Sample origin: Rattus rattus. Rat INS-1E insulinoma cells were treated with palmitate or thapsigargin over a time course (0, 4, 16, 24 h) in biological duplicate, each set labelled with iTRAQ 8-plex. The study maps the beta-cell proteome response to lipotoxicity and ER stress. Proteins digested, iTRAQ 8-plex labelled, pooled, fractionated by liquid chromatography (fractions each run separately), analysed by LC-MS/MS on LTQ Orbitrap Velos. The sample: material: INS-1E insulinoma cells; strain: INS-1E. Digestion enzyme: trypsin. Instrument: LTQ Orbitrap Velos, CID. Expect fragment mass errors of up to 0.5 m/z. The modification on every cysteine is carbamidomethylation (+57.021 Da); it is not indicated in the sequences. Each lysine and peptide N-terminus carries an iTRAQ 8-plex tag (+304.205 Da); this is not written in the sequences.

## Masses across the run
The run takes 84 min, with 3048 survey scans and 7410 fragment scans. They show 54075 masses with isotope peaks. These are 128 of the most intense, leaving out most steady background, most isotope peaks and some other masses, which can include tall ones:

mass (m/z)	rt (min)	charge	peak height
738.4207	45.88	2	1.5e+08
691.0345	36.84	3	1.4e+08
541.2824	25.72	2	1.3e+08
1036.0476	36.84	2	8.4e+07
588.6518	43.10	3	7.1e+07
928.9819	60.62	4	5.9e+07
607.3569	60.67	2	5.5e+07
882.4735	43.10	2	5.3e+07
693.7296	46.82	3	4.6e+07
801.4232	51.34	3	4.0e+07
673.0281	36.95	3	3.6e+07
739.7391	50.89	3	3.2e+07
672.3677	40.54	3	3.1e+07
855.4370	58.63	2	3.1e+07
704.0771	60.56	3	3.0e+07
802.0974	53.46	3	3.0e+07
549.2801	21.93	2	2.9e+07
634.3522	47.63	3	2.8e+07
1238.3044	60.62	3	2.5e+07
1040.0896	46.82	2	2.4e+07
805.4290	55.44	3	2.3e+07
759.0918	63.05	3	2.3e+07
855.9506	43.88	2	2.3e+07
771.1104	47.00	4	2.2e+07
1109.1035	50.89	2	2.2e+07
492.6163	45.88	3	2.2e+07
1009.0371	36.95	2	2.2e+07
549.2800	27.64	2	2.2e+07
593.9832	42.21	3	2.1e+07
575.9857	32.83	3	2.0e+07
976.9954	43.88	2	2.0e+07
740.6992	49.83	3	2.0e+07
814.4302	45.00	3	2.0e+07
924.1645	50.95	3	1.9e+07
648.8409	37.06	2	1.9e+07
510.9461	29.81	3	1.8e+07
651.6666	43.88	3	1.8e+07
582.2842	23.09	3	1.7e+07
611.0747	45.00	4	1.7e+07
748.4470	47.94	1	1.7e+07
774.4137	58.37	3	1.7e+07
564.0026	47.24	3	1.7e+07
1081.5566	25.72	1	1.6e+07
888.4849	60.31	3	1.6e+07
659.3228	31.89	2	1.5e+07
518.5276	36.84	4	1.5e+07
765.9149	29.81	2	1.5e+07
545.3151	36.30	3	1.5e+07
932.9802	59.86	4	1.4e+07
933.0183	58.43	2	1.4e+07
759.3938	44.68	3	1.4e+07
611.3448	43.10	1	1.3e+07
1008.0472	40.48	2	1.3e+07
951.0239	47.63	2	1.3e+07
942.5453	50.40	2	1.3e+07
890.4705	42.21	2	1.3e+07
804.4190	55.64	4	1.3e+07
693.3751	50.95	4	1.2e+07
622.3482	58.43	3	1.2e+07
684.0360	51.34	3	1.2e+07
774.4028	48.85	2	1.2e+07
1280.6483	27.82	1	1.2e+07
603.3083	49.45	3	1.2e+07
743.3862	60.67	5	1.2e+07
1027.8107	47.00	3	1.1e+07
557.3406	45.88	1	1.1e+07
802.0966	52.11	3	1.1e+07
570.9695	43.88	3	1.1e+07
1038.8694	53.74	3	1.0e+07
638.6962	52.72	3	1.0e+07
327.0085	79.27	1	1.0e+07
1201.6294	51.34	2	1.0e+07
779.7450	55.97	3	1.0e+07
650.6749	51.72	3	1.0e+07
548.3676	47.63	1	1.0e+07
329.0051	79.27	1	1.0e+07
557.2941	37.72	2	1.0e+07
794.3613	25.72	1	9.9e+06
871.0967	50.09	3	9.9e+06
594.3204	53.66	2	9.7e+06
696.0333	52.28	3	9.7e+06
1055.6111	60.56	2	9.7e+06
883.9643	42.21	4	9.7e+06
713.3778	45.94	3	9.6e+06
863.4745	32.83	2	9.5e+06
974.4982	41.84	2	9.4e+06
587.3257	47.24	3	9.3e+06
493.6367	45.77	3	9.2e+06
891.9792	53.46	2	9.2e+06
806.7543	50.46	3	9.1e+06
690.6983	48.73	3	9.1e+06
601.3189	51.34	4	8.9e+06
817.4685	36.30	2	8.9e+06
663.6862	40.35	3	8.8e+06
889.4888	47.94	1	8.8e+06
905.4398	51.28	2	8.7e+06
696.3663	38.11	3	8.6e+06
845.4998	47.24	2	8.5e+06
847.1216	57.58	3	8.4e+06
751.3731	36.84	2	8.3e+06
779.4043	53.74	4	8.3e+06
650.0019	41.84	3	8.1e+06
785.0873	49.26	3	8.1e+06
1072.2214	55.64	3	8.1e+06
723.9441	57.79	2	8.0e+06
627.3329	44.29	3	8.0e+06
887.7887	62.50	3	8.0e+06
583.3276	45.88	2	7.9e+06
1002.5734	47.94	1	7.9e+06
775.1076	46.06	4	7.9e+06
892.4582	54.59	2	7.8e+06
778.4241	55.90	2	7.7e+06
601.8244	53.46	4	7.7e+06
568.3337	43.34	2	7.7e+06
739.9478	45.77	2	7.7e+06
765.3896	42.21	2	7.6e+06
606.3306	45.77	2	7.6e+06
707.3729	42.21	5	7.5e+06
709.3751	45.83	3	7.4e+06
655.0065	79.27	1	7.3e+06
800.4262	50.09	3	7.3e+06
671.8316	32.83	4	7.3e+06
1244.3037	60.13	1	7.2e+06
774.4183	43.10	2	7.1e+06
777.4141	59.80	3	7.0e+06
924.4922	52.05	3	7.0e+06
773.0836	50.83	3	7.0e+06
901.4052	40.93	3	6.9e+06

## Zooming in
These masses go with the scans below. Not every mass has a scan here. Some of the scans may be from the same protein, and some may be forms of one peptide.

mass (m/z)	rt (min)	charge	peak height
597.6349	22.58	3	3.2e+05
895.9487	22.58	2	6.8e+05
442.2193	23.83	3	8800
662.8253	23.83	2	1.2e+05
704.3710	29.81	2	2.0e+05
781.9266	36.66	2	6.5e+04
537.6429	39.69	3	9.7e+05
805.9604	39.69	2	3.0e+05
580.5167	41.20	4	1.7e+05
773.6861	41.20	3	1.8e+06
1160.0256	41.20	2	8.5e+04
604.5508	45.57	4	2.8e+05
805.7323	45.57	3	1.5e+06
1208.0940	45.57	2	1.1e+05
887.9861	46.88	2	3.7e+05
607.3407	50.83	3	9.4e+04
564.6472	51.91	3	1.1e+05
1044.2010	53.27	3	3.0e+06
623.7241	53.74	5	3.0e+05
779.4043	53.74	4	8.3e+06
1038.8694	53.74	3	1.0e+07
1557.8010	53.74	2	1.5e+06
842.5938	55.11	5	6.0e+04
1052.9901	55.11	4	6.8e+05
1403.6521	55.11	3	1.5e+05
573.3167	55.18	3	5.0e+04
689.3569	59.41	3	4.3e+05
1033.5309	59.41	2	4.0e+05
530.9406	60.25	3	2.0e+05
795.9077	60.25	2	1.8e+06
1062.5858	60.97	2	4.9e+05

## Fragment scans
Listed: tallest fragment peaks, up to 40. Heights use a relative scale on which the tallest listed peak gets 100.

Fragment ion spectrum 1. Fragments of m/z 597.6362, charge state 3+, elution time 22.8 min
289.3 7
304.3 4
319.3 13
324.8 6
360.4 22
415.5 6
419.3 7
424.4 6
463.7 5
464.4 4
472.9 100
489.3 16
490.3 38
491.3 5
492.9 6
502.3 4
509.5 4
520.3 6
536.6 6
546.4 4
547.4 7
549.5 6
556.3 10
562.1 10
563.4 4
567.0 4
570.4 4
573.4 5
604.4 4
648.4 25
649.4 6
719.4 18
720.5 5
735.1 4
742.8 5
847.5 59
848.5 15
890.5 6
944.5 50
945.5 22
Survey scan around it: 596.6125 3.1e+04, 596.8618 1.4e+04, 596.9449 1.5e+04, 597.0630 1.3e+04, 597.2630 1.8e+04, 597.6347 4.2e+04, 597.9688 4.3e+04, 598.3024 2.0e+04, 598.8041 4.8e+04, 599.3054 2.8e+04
Peptide: NTAGAQPQDDSIGGR
Confidence: 0.99
From: E3 ubiquitin-protein ligase TRIP12 (Trip12, F1LP64, Rattus norvegicus)
Peak identities: y3+ 289.3, y7++ 360.4, b1+ 419.3, y9++ or b7++ 472.9, y5+ 489.3, b2-H2O+ 502.3, b2+ 520.3, b3-H2O+ 573.4, y6+ 604.4, b4+ 648.4, b4+ 13C 649.4, y7+ or b5+ 719.4, b6+ or y8+ 847.5, y9+ 944.5, y9+ 13C 945.5

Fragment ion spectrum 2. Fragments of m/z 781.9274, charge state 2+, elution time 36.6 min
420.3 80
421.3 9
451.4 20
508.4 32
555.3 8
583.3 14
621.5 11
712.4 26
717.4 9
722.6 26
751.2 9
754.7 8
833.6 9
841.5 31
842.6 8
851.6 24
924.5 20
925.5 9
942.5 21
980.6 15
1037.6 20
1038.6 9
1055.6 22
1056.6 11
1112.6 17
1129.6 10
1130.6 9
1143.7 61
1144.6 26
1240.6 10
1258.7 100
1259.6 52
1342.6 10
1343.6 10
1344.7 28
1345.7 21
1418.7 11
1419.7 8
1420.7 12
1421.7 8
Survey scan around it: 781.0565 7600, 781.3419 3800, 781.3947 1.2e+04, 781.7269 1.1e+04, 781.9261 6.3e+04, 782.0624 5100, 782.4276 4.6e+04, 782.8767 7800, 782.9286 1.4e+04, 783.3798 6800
Peptide: DYEETIGK
Confidence: 0.99
From: Alpha-aminoadipic semialdehyde dehydrogenase (Aldh7a1, Q64057, Rattus norvegicus)
Peak identities: b1+ 420.3, b1+ 13C 421.3, y1+ 451.4, y2+ 508.4, a2+ 555.3, b2+ 583.3, y3+ 621.5, b3+ 712.4, y4+ 722.6, y5-H2O+ 833.6, b4+ 841.5, b4+ 13C 842.6, y5+ 851.6, b5-H2O+ 924.5, b5-H2O+ 13C 925.5, b5+ 942.5, y6+ 980.6, b6-H2O+ 1037.6, b6-H2O+ 13C 1038.6, b6+ 1055.6, b6+ 13C 1056.6, b7+ 1112.6, y7+ 1143.7, y7+ 13C 1144.6

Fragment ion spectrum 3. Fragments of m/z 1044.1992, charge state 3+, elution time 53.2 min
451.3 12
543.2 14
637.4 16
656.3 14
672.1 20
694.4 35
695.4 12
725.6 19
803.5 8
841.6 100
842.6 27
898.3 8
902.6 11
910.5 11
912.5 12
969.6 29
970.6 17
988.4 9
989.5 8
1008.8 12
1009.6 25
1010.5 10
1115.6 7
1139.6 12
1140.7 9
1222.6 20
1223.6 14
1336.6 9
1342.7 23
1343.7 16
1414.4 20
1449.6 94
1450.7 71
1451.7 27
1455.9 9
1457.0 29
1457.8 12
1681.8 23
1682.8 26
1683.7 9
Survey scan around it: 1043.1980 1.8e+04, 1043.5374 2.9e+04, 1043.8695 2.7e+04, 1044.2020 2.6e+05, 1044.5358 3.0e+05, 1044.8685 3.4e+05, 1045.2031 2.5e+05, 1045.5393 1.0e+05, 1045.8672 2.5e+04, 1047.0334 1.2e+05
Peptide: unidentified

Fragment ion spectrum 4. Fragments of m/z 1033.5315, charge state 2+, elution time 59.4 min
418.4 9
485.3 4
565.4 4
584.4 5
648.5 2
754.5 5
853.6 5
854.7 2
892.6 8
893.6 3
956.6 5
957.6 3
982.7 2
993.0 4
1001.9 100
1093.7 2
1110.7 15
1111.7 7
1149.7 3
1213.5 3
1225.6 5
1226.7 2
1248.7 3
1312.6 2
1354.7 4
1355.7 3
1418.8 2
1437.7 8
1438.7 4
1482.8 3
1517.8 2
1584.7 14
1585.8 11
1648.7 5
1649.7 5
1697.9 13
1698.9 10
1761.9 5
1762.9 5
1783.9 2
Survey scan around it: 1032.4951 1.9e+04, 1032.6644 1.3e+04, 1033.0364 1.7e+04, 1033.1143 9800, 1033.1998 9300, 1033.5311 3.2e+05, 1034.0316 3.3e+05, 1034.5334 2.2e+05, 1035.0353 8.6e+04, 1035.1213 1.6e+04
Peptide: LFM(ox)EDQEVAVVYFR
Confidence: 0.99
From: Glutathione synthetase (Gss, P46413, Rattus norvegicus)
Peak identities: b1+ 418.4, y3+ 485.3, b2+ 565.4, y4+ 584.4, y6+ 754.5, y7+ 853.6, y7+ 13C 854.7, b5+ 956.6, b5+ 13C 957.6, y8+ 982.7, y9-NH3+ 1093.7, y9+ 1110.7, y9+ 13C 1111.7, b7+ 1213.5, y10+ 1225.6, y10+ 13C 1226.7, b8+ 1312.6, y11+ 1354.7, y11+ 13C 1355.7, b10+ 1482.8, y13+ 1648.7, y13+ 13C 1649.7

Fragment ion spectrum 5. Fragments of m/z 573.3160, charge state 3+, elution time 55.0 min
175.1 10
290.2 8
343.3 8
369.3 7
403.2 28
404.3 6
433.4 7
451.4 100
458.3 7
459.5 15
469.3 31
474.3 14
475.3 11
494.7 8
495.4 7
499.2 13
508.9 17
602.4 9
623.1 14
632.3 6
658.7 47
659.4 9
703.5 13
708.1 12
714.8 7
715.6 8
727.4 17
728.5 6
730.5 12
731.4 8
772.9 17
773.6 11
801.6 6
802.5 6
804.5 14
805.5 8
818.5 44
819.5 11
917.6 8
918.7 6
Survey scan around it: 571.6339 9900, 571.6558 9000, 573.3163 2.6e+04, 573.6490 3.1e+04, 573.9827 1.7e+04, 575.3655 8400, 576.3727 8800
Peptide: QLEELAQQAIDR
Confidence: 0.99
From: Glutathione synthetase (Gss, P46413, Rattus norvegicus)
Peak identities: y1+ 175.1, y2+ 290.2, y3+ 403.2, y3+ 13C 404.3, b1+ 433.4, b5++ 459.5, y4+ 474.3, b6++ 494.7, y5+ 602.4, b8++ 623.1, b9++ 658.7, y6+ 730.5, b11++ 772.9, y7+ 801.6, b4+ 804.5, b4+ 13C 805.5, b5+ 917.6, b5+ 13C 918.7

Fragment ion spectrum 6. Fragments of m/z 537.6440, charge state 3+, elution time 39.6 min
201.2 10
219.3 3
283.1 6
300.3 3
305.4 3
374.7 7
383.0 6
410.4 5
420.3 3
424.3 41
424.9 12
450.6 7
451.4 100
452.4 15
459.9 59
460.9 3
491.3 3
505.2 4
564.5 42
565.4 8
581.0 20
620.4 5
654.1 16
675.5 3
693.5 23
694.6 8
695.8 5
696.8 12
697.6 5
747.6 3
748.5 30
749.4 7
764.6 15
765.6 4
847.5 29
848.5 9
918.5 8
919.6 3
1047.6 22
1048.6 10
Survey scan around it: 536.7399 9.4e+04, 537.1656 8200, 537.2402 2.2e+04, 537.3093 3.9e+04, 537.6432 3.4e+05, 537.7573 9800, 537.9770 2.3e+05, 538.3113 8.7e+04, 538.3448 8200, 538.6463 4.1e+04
Peptide: DAEQVAELK
Confidence: 0.99
From: General vesicular transport factor p115 (Uso1, P41542, Rattus norvegicus)
Peak identities: y4++ 383.0, b1+ 420.3, b5++ 424.3, y1+ 451.4, y1+ 13C 452.4, b6++ 459.9, b2+ 491.3, y2+ 564.5, y2+ 13C 565.4, b8++ 581.0, b3+ 620.4, y3-H2O+ 675.5, y3+ 693.5, y3+ 13C 694.6, y4-NH3+ 747.6, b4+ 748.5, b4+ 13C 749.4, y4+ 764.6, y4+ 13C 765.6, b5+ 847.5, b5+ 13C 848.5, b6+ 918.5, b6+ 13C 919.6, b7+ 1047.6, b7+ 13C 1048.6

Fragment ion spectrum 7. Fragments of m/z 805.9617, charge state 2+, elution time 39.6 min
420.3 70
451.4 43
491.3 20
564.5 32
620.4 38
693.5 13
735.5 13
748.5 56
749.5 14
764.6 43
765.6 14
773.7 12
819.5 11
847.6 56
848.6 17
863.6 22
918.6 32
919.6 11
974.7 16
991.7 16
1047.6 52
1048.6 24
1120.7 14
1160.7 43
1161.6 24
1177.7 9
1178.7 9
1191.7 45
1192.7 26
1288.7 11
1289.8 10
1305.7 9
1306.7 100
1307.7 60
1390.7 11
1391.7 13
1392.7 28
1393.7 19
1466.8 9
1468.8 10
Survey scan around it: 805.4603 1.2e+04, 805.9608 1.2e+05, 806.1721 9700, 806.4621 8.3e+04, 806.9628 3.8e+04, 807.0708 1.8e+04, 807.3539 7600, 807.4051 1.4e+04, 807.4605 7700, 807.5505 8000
The same neutral mass as scan 6, at another charge and at about the same time. Shared peaks include scan 6's b4+, b5+, b6+, b7+, y1+, y2+, y3+ and y4+.
Peptide: DAEQVAELK
Confidence: 0.99
From: General vesicular transport factor p115 (Uso1, P41542, Rattus norvegicus)
Peak identities: b1+ 420.3, y1+ 451.4, b2+ 491.3, y2+ 564.5, b3+ 620.4, y3+ 693.5, b4+ 748.5, b4+ 13C 749.5, y4+ 764.6, y4+ 13C 765.6, a5+ 819.5, b5+ 847.6, b5+ 13C 848.6, y5+ 863.6, b6+ 918.6, b6+ 13C 919.6, y6-NH3+ 974.7, y6+ 991.7, b7+ 1047.6, b7+ 13C 1048.6, y7+ 1120.7, b8+ 1160.7, b8+ 13C 1161.6, y8+ 1191.7, y8+ 13C 1192.7

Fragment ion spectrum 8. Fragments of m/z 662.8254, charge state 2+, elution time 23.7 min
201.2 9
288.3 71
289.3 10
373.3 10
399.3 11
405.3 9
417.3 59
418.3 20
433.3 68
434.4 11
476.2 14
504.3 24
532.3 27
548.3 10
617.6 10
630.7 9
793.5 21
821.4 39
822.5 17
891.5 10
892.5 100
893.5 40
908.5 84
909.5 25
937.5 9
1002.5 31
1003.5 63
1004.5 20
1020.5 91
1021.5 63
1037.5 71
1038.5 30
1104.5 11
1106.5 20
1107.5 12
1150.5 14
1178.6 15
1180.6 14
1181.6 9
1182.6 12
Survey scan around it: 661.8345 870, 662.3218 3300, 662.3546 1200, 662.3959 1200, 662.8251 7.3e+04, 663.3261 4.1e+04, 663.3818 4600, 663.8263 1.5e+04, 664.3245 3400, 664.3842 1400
Peptide: QACEDELR
Confidence: 0.99
From: E3 ubiquitin-protein ligase BRE1B (Rnf40, Q8CJB9, Rattus norvegicus)
Peak identities: y2+ 288.3, y3-H2O+ 399.3, a1+ 405.3, y3+ 417.3, y3+ 13C 418.3, b1+ 433.3, b1+ 13C 434.4, b2+ 504.3, y4+ 532.3, b4+ 793.5, y6+ 821.4, y6+ 13C 822.5, b5-NH3+ 891.5, y7+ 892.5, y7+ 13C 893.5, b5+ 908.5, b5+ 13C 909.5, b6-NH3+ 1020.5, b6-NH3+ 13C 1021.5, b6+ 1037.5, b6+ 13C 1038.5, b7+ 1150.5

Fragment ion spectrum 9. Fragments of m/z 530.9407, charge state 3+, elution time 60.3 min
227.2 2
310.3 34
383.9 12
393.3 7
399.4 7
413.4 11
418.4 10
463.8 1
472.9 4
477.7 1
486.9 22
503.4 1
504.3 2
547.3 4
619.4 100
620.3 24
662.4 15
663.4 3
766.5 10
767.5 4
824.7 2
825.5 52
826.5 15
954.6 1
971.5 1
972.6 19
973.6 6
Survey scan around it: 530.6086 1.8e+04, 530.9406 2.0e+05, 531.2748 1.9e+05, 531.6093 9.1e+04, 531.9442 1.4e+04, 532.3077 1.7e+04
Peptide: IEDYFPEFAR
Confidence: 0.99
From: Guanine nucleotide-binding protein G(s) subunit alpha isoforms XLas (Gnas, Q63803, Rattus norvegicus)
Peak identities: y5++ 310.3, y6++ 383.9, y3+ 393.3, b4++ 413.4, b1+ 418.4, b5++ 486.9, b2+ 547.3, y5+ 619.4, y5+ 13C 620.3, b3+ 662.4, b3+ 13C 663.4, y6+ 766.5, y6+ 13C 767.5, b4+ 825.5, b4+ 13C 826.5, b5+ 972.6, b5+ 13C 973.6

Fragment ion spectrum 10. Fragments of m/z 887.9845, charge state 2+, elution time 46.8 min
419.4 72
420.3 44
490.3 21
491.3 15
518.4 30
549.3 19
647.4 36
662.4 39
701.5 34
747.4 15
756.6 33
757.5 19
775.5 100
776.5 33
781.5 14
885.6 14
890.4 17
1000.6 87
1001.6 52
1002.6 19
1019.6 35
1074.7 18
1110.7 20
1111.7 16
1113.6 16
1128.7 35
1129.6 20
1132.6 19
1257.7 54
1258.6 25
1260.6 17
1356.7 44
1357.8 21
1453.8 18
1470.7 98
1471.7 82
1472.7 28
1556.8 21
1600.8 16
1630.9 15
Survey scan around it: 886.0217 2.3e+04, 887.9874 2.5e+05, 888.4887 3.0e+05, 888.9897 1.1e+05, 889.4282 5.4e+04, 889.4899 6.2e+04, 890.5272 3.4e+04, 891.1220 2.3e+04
Peptide: NVEQDELQQVIR
Confidence: 0.99
From: Sperm specific antigen 2 (Predicted) (Itprid2, A6HML6, Rattus norvegicus)
Peak identities: b1+ 419.4, a2+ 490.3, b2+ 518.4, b3+ 647.4, a4+ 747.4, y6+ 756.6, b4+ 775.5, b4+ 13C 776.5, y7+ 885.6, b5+ 890.4, y8+ 1000.6, y8+ 13C 1001.6, b6+ 1019.6, y9-H2O+ 1110.7, y9+ 1128.7, y9+ 13C 1129.6, b7+ 1132.6, y10+ 1257.7, y10+ 13C 1258.6, b8+ 1260.6, y11+ 1356.7, y11+ 13C 1357.8, b11+ 1600.8

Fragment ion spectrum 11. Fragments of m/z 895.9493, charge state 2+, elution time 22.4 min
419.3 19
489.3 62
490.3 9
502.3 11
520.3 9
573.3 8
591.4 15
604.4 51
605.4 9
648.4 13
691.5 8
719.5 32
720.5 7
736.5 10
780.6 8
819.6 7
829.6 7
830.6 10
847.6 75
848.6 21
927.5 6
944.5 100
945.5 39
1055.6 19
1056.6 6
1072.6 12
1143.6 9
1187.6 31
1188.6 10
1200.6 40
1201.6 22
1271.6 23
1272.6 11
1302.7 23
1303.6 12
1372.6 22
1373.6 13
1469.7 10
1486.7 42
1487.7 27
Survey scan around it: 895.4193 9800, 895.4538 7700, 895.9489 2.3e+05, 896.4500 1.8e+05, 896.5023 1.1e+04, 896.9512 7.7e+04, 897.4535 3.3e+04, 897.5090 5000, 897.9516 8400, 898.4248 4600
Same neutral mass as scan 1, at another charge and at about the same time. Shared peaks include that scan's b1+, b2+, b4+, y5+, y6+ and y9+.
Peptide: NTAGAQPQDDSIGGR
Confidence: 0.99
From: E3 ubiquitin-protein ligase TRIP12 (Trip12, F1LP64, Rattus norvegicus)
Peak identities: b1+ 419.3, y5+ 489.3, y5+ 13C 490.3, b2-H2O+ 502.3, b2+ 520.3, b3-H2O+ 573.3, b3+ 591.4, y6+ 604.4, y6+ 13C 605.4, b4+ 648.4, a5+ 691.5, b5+ or y7+ 719.5, a6+ 819.6, b6-H2O+ 829.6, b6-NH3+ 830.6, b6+ or y8+ 847.6, y9+ 944.5, y9+ 13C 945.5, b8-NH3+ or y10-NH3+ 1055.6, b8+ or y10+ 1072.6, y11+ 1143.6, b9+ 1187.6, b9+ 13C 1188.6, y12+ 1200.6, y12+ 13C 1201.6, y13+ 1271.6, y13+ 13C 1272.6, b10+ 1302.7, b10+ 13C 1303.6, y14+ 1372.6, y14+ 13C 1373.6

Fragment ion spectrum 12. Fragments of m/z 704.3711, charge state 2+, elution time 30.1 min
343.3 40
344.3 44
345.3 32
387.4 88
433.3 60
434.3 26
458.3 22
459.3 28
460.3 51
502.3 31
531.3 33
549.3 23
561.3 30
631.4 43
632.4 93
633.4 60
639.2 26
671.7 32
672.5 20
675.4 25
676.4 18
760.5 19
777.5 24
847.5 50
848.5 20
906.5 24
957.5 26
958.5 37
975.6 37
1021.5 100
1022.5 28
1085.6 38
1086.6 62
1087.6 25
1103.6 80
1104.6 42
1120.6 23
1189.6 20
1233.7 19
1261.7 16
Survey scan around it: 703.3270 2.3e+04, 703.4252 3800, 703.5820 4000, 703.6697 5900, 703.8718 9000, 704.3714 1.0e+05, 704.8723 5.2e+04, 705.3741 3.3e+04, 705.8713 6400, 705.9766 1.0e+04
Peptide: QQSEEDVLR
Confidence: 0.99
From: CUGBP, Elav-like family member 5 (Celf5, D4A8V0, Rattus norvegicus)
Peak identities: y3+ 387.4, b1+ 433.3, y4+ 502.3, b2+ 561.3, y5+ 631.4, y6+ 760.5, b4+ 777.5, y7+ 847.5, y7+ 13C 848.5, b5+ 906.5, y8-H2O+ 957.5, y8+ 975.6, b6+ 1021.5, b6+ 13C 1022.5, b7-NH3+ 1103.6, b7-NH3+ 13C 1104.6, b7+ 1120.6, b8+ 1233.7

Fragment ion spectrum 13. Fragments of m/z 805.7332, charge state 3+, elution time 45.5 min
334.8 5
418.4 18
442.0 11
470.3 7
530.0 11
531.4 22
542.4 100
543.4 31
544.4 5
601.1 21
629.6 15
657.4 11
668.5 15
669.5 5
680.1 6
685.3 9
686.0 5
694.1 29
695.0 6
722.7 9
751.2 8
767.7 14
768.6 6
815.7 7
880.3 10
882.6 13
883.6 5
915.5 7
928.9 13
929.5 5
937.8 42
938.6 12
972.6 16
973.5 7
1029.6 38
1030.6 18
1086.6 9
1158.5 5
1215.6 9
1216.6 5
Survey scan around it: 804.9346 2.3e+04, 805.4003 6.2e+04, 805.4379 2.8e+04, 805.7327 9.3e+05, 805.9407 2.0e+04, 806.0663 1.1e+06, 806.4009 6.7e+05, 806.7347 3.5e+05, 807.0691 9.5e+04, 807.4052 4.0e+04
Peptide: ILHVN(deam)GFNGEGGEEDPQAAR
Confidence: 0.90
Could also be: ILHVNGFN(deam)GEGGEEDPQAAR, 0.05
Localization is not certain.
From: Guanine nucleotide-binding protein G(s) subunit alpha isoforms XLas (Gnas, Q63803, Rattus norvegicus)
Peak identities under the best match: b3++ 334.8, b1+ 418.4, b5++ 442.0, b6++ 470.3, b2+ 531.4, y5+ 542.4, y5+ 13C 543.4, b8++ 601.1, b9++ 629.6, y6+ 657.4, b3+ 668.5, b3+ 13C 669.5, b10++ 694.1, b11++ 722.7, b12++ 751.2, b4+ or y15++ 767.7, b14++ 880.3, b5+ 882.6, b5+ 13C 883.6, y8+ 915.5, b15++ 937.8, y9+ 972.6, y9+ 13C 973.5, y10+ 1029.6, y10+ 13C 1030.6, b7+ 1086.6, y11+ 1158.5, y12+ 1215.6, y12+ 13C 1216.6

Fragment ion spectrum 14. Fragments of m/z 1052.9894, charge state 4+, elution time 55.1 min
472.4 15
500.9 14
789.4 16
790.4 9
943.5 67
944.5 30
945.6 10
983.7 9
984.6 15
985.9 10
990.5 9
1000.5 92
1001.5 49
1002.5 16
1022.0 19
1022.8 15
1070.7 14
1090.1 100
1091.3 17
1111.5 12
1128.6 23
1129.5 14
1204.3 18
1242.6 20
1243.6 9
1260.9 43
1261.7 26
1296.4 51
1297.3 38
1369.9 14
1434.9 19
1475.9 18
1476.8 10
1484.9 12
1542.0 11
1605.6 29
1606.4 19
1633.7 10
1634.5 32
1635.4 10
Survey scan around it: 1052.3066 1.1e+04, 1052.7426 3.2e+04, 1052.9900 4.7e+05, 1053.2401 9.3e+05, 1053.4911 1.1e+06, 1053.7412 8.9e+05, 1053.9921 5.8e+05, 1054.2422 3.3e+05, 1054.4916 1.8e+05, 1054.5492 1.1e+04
Peptide: FSDSGVESEPSSFATHPNPEIAFETLQGPGPCNNER
Confidence: 0.90
From: Family with sequence similarity 135, member A (Fam135a, A0A8I5ZQV8, Rattus norvegicus)
Peak identities: y8++ 472.4, y9++ 500.9, y6+ 789.4, y6+ 13C 790.4, y8+ 943.5, y8+ 13C 944.5, y9+ 1000.5, y9+ 13C 1001.5, y10-NH3+ or y20-H2O++ 1111.5, y10+ 1128.6, y10+ 13C 1129.5, b20++ 1204.3, b9+ 1242.6, b9+ 13C 1243.6, b21++ 1260.9, b22++ 1296.4, b23++ 1369.9, b25-H2O++ or y27-NH3++ 1475.9, b25++ 1484.9, b27++ 1605.6, b28++ 1633.7

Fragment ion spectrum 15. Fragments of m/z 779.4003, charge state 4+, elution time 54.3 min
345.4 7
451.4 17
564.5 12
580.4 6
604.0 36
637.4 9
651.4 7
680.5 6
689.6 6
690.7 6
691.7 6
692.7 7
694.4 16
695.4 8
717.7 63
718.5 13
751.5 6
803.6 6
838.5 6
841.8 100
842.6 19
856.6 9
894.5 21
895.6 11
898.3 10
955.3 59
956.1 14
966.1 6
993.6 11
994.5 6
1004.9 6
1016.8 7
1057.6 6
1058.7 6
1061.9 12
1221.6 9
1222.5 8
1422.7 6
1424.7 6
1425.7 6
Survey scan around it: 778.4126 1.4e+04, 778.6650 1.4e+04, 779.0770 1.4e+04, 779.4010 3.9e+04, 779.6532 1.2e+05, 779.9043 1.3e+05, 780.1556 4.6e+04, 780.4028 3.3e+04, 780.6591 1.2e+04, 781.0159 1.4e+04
Peptide: GSDCGIVNVNIPTSGAEIGGAFGGEK
Confidence: 0.90
From: Alpha-aminoadipic semialdehyde dehydrogenase (Aldh7a1, Q64057, Rattus norvegicus)
Peak identities: y1+ 451.4, b3+ 564.5, y2+ 580.4, b9++ 604.0, y3+ 637.4, y4+ 694.4, y4+ 13C 695.4, b11++ 717.7, y15++ 841.8, b6+ 894.5, y16++ 898.3, y17++ 955.3, b7+ 993.6, b7+ 13C 994.5, y18++ 1004.9, y19++ 1061.9

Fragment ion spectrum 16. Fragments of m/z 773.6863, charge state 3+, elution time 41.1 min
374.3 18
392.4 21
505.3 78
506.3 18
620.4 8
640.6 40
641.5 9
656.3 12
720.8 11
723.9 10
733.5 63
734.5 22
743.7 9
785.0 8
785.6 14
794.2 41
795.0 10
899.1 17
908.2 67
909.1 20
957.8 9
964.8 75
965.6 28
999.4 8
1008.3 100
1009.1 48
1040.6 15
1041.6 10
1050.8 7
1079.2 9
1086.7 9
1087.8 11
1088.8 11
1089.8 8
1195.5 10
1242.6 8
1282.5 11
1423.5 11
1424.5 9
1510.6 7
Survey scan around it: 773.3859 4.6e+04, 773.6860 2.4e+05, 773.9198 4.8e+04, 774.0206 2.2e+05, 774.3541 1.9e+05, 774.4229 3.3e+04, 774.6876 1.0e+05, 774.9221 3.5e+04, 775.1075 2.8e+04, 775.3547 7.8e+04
Peptide: SPCYIDRDCDLDVACR
Confidence: 0.90
From: Aldehyde dehydrogenase family 3 member A2 (Aldh3a2, P30839, Rattus norvegicus)
Peak identities: b1+ 392.4, y4+ 505.3, y4+ 13C 506.3, y5+ 620.4, y10++ 640.6, b8++ 656.3, y6+ 733.5, y6+ 13C 734.5, b10-H2O++ 785.0, b10++ 794.2, b12-H2O++ 899.1, b12++ 908.2, b13++ 957.8, y15++ 964.8, b6+ 1040.6, b6+ 13C 1041.6

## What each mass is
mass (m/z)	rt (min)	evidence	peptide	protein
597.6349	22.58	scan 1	NTAGAQPQDDSIGGR	Trip12
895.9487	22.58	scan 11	NTAGAQPQDDSIGGR	Trip12
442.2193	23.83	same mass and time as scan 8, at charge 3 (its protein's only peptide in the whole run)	QACEDELR	Rnf40 (rests on one peptide)
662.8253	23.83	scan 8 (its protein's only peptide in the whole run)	QACEDELR	Rnf40 (rests on one peptide)
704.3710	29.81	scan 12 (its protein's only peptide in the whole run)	QQSEEDVLR	Celf5 (rests on one peptide)
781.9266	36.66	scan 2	DYEETIGK	Aldh7a1
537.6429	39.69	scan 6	DAEQVAELK	Uso1
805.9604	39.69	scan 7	DAEQVAELK	Uso1
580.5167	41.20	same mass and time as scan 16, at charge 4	SPCYIDRDCDLDVACR	Aldh3a2
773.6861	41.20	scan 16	SPCYIDRDCDLDVACR	Aldh3a2
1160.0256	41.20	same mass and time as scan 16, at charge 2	SPCYIDRDCDLDVACR	Aldh3a2
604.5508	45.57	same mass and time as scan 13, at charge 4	ILHVN(deam)GFNGEGGEEDPQAAR (site uncertain)	Gnas
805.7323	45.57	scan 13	ILHVN(deam)GFNGEGGEEDPQAAR (site uncertain)	Gnas
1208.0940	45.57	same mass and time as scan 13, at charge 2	ILHVN(deam)GFNGEGGEEDPQAAR (site uncertain)	Gnas
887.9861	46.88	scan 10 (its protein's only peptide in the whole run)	NVEQDELQQVIR	Itprid2 (rests on one peptide)
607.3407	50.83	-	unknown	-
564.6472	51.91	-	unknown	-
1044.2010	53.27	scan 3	unknown	-
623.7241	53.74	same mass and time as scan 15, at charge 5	GSDCGIVNVNIPTSGAEIGGAFGGEK	Aldh7a1
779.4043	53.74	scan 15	GSDCGIVNVNIPTSGAEIGGAFGGEK	Aldh7a1
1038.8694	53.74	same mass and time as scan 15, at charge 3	GSDCGIVNVNIPTSGAEIGGAFGGEK	Aldh7a1
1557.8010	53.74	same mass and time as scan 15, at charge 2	GSDCGIVNVNIPTSGAEIGGAFGGEK	Aldh7a1
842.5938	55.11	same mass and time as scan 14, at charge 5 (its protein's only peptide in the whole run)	FSDSGVESEPSSFATHPNPEIAFETLQGPGPCNNER	Fam135a (rests on one peptide)
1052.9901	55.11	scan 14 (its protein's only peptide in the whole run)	FSDSGVESEPSSFATHPNPEIAFETLQGPGPCNNER	Fam135a (rests on one peptide)
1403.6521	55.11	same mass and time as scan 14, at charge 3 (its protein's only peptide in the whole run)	FSDSGVESEPSSFATHPNPEIAFETLQGPGPCNNER	Fam135a (rests on one peptide)
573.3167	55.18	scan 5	QLEELAQQAIDR	Gss
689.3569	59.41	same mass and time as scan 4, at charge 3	LFM(ox)EDQEVAVVYFR	Gss
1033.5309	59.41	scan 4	LFM(ox)EDQEVAVVYFR	Gss
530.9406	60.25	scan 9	IEDYFPEFAR	Gnas
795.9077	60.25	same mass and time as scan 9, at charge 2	IEDYFPEFAR	Gnas
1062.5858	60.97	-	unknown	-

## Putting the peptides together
- Scans 2 and 15: 2 peptides of Alpha-aminoadipic semialdehyde dehydrogenase (Aldh7a1, Q64057, Rattus norvegicus). These scans cover residues 87-94 and 475-500 of its 539 residues.
- Scans 4 and 5: 2 peptides of Glutathione synthetase (Gss, P46413, Rattus norvegicus). These scans cover residues 14-25 and 254-267 of its 474 residues.
- Scans 9 and 13: 2 peptides of Guanine nucleotide-binding protein G(s) subunit alpha isoforms XLas (Gnas, Q63803, Rattus norvegicus). These scans cover residues 812-831 and 1058-1067 of its 1144 residues.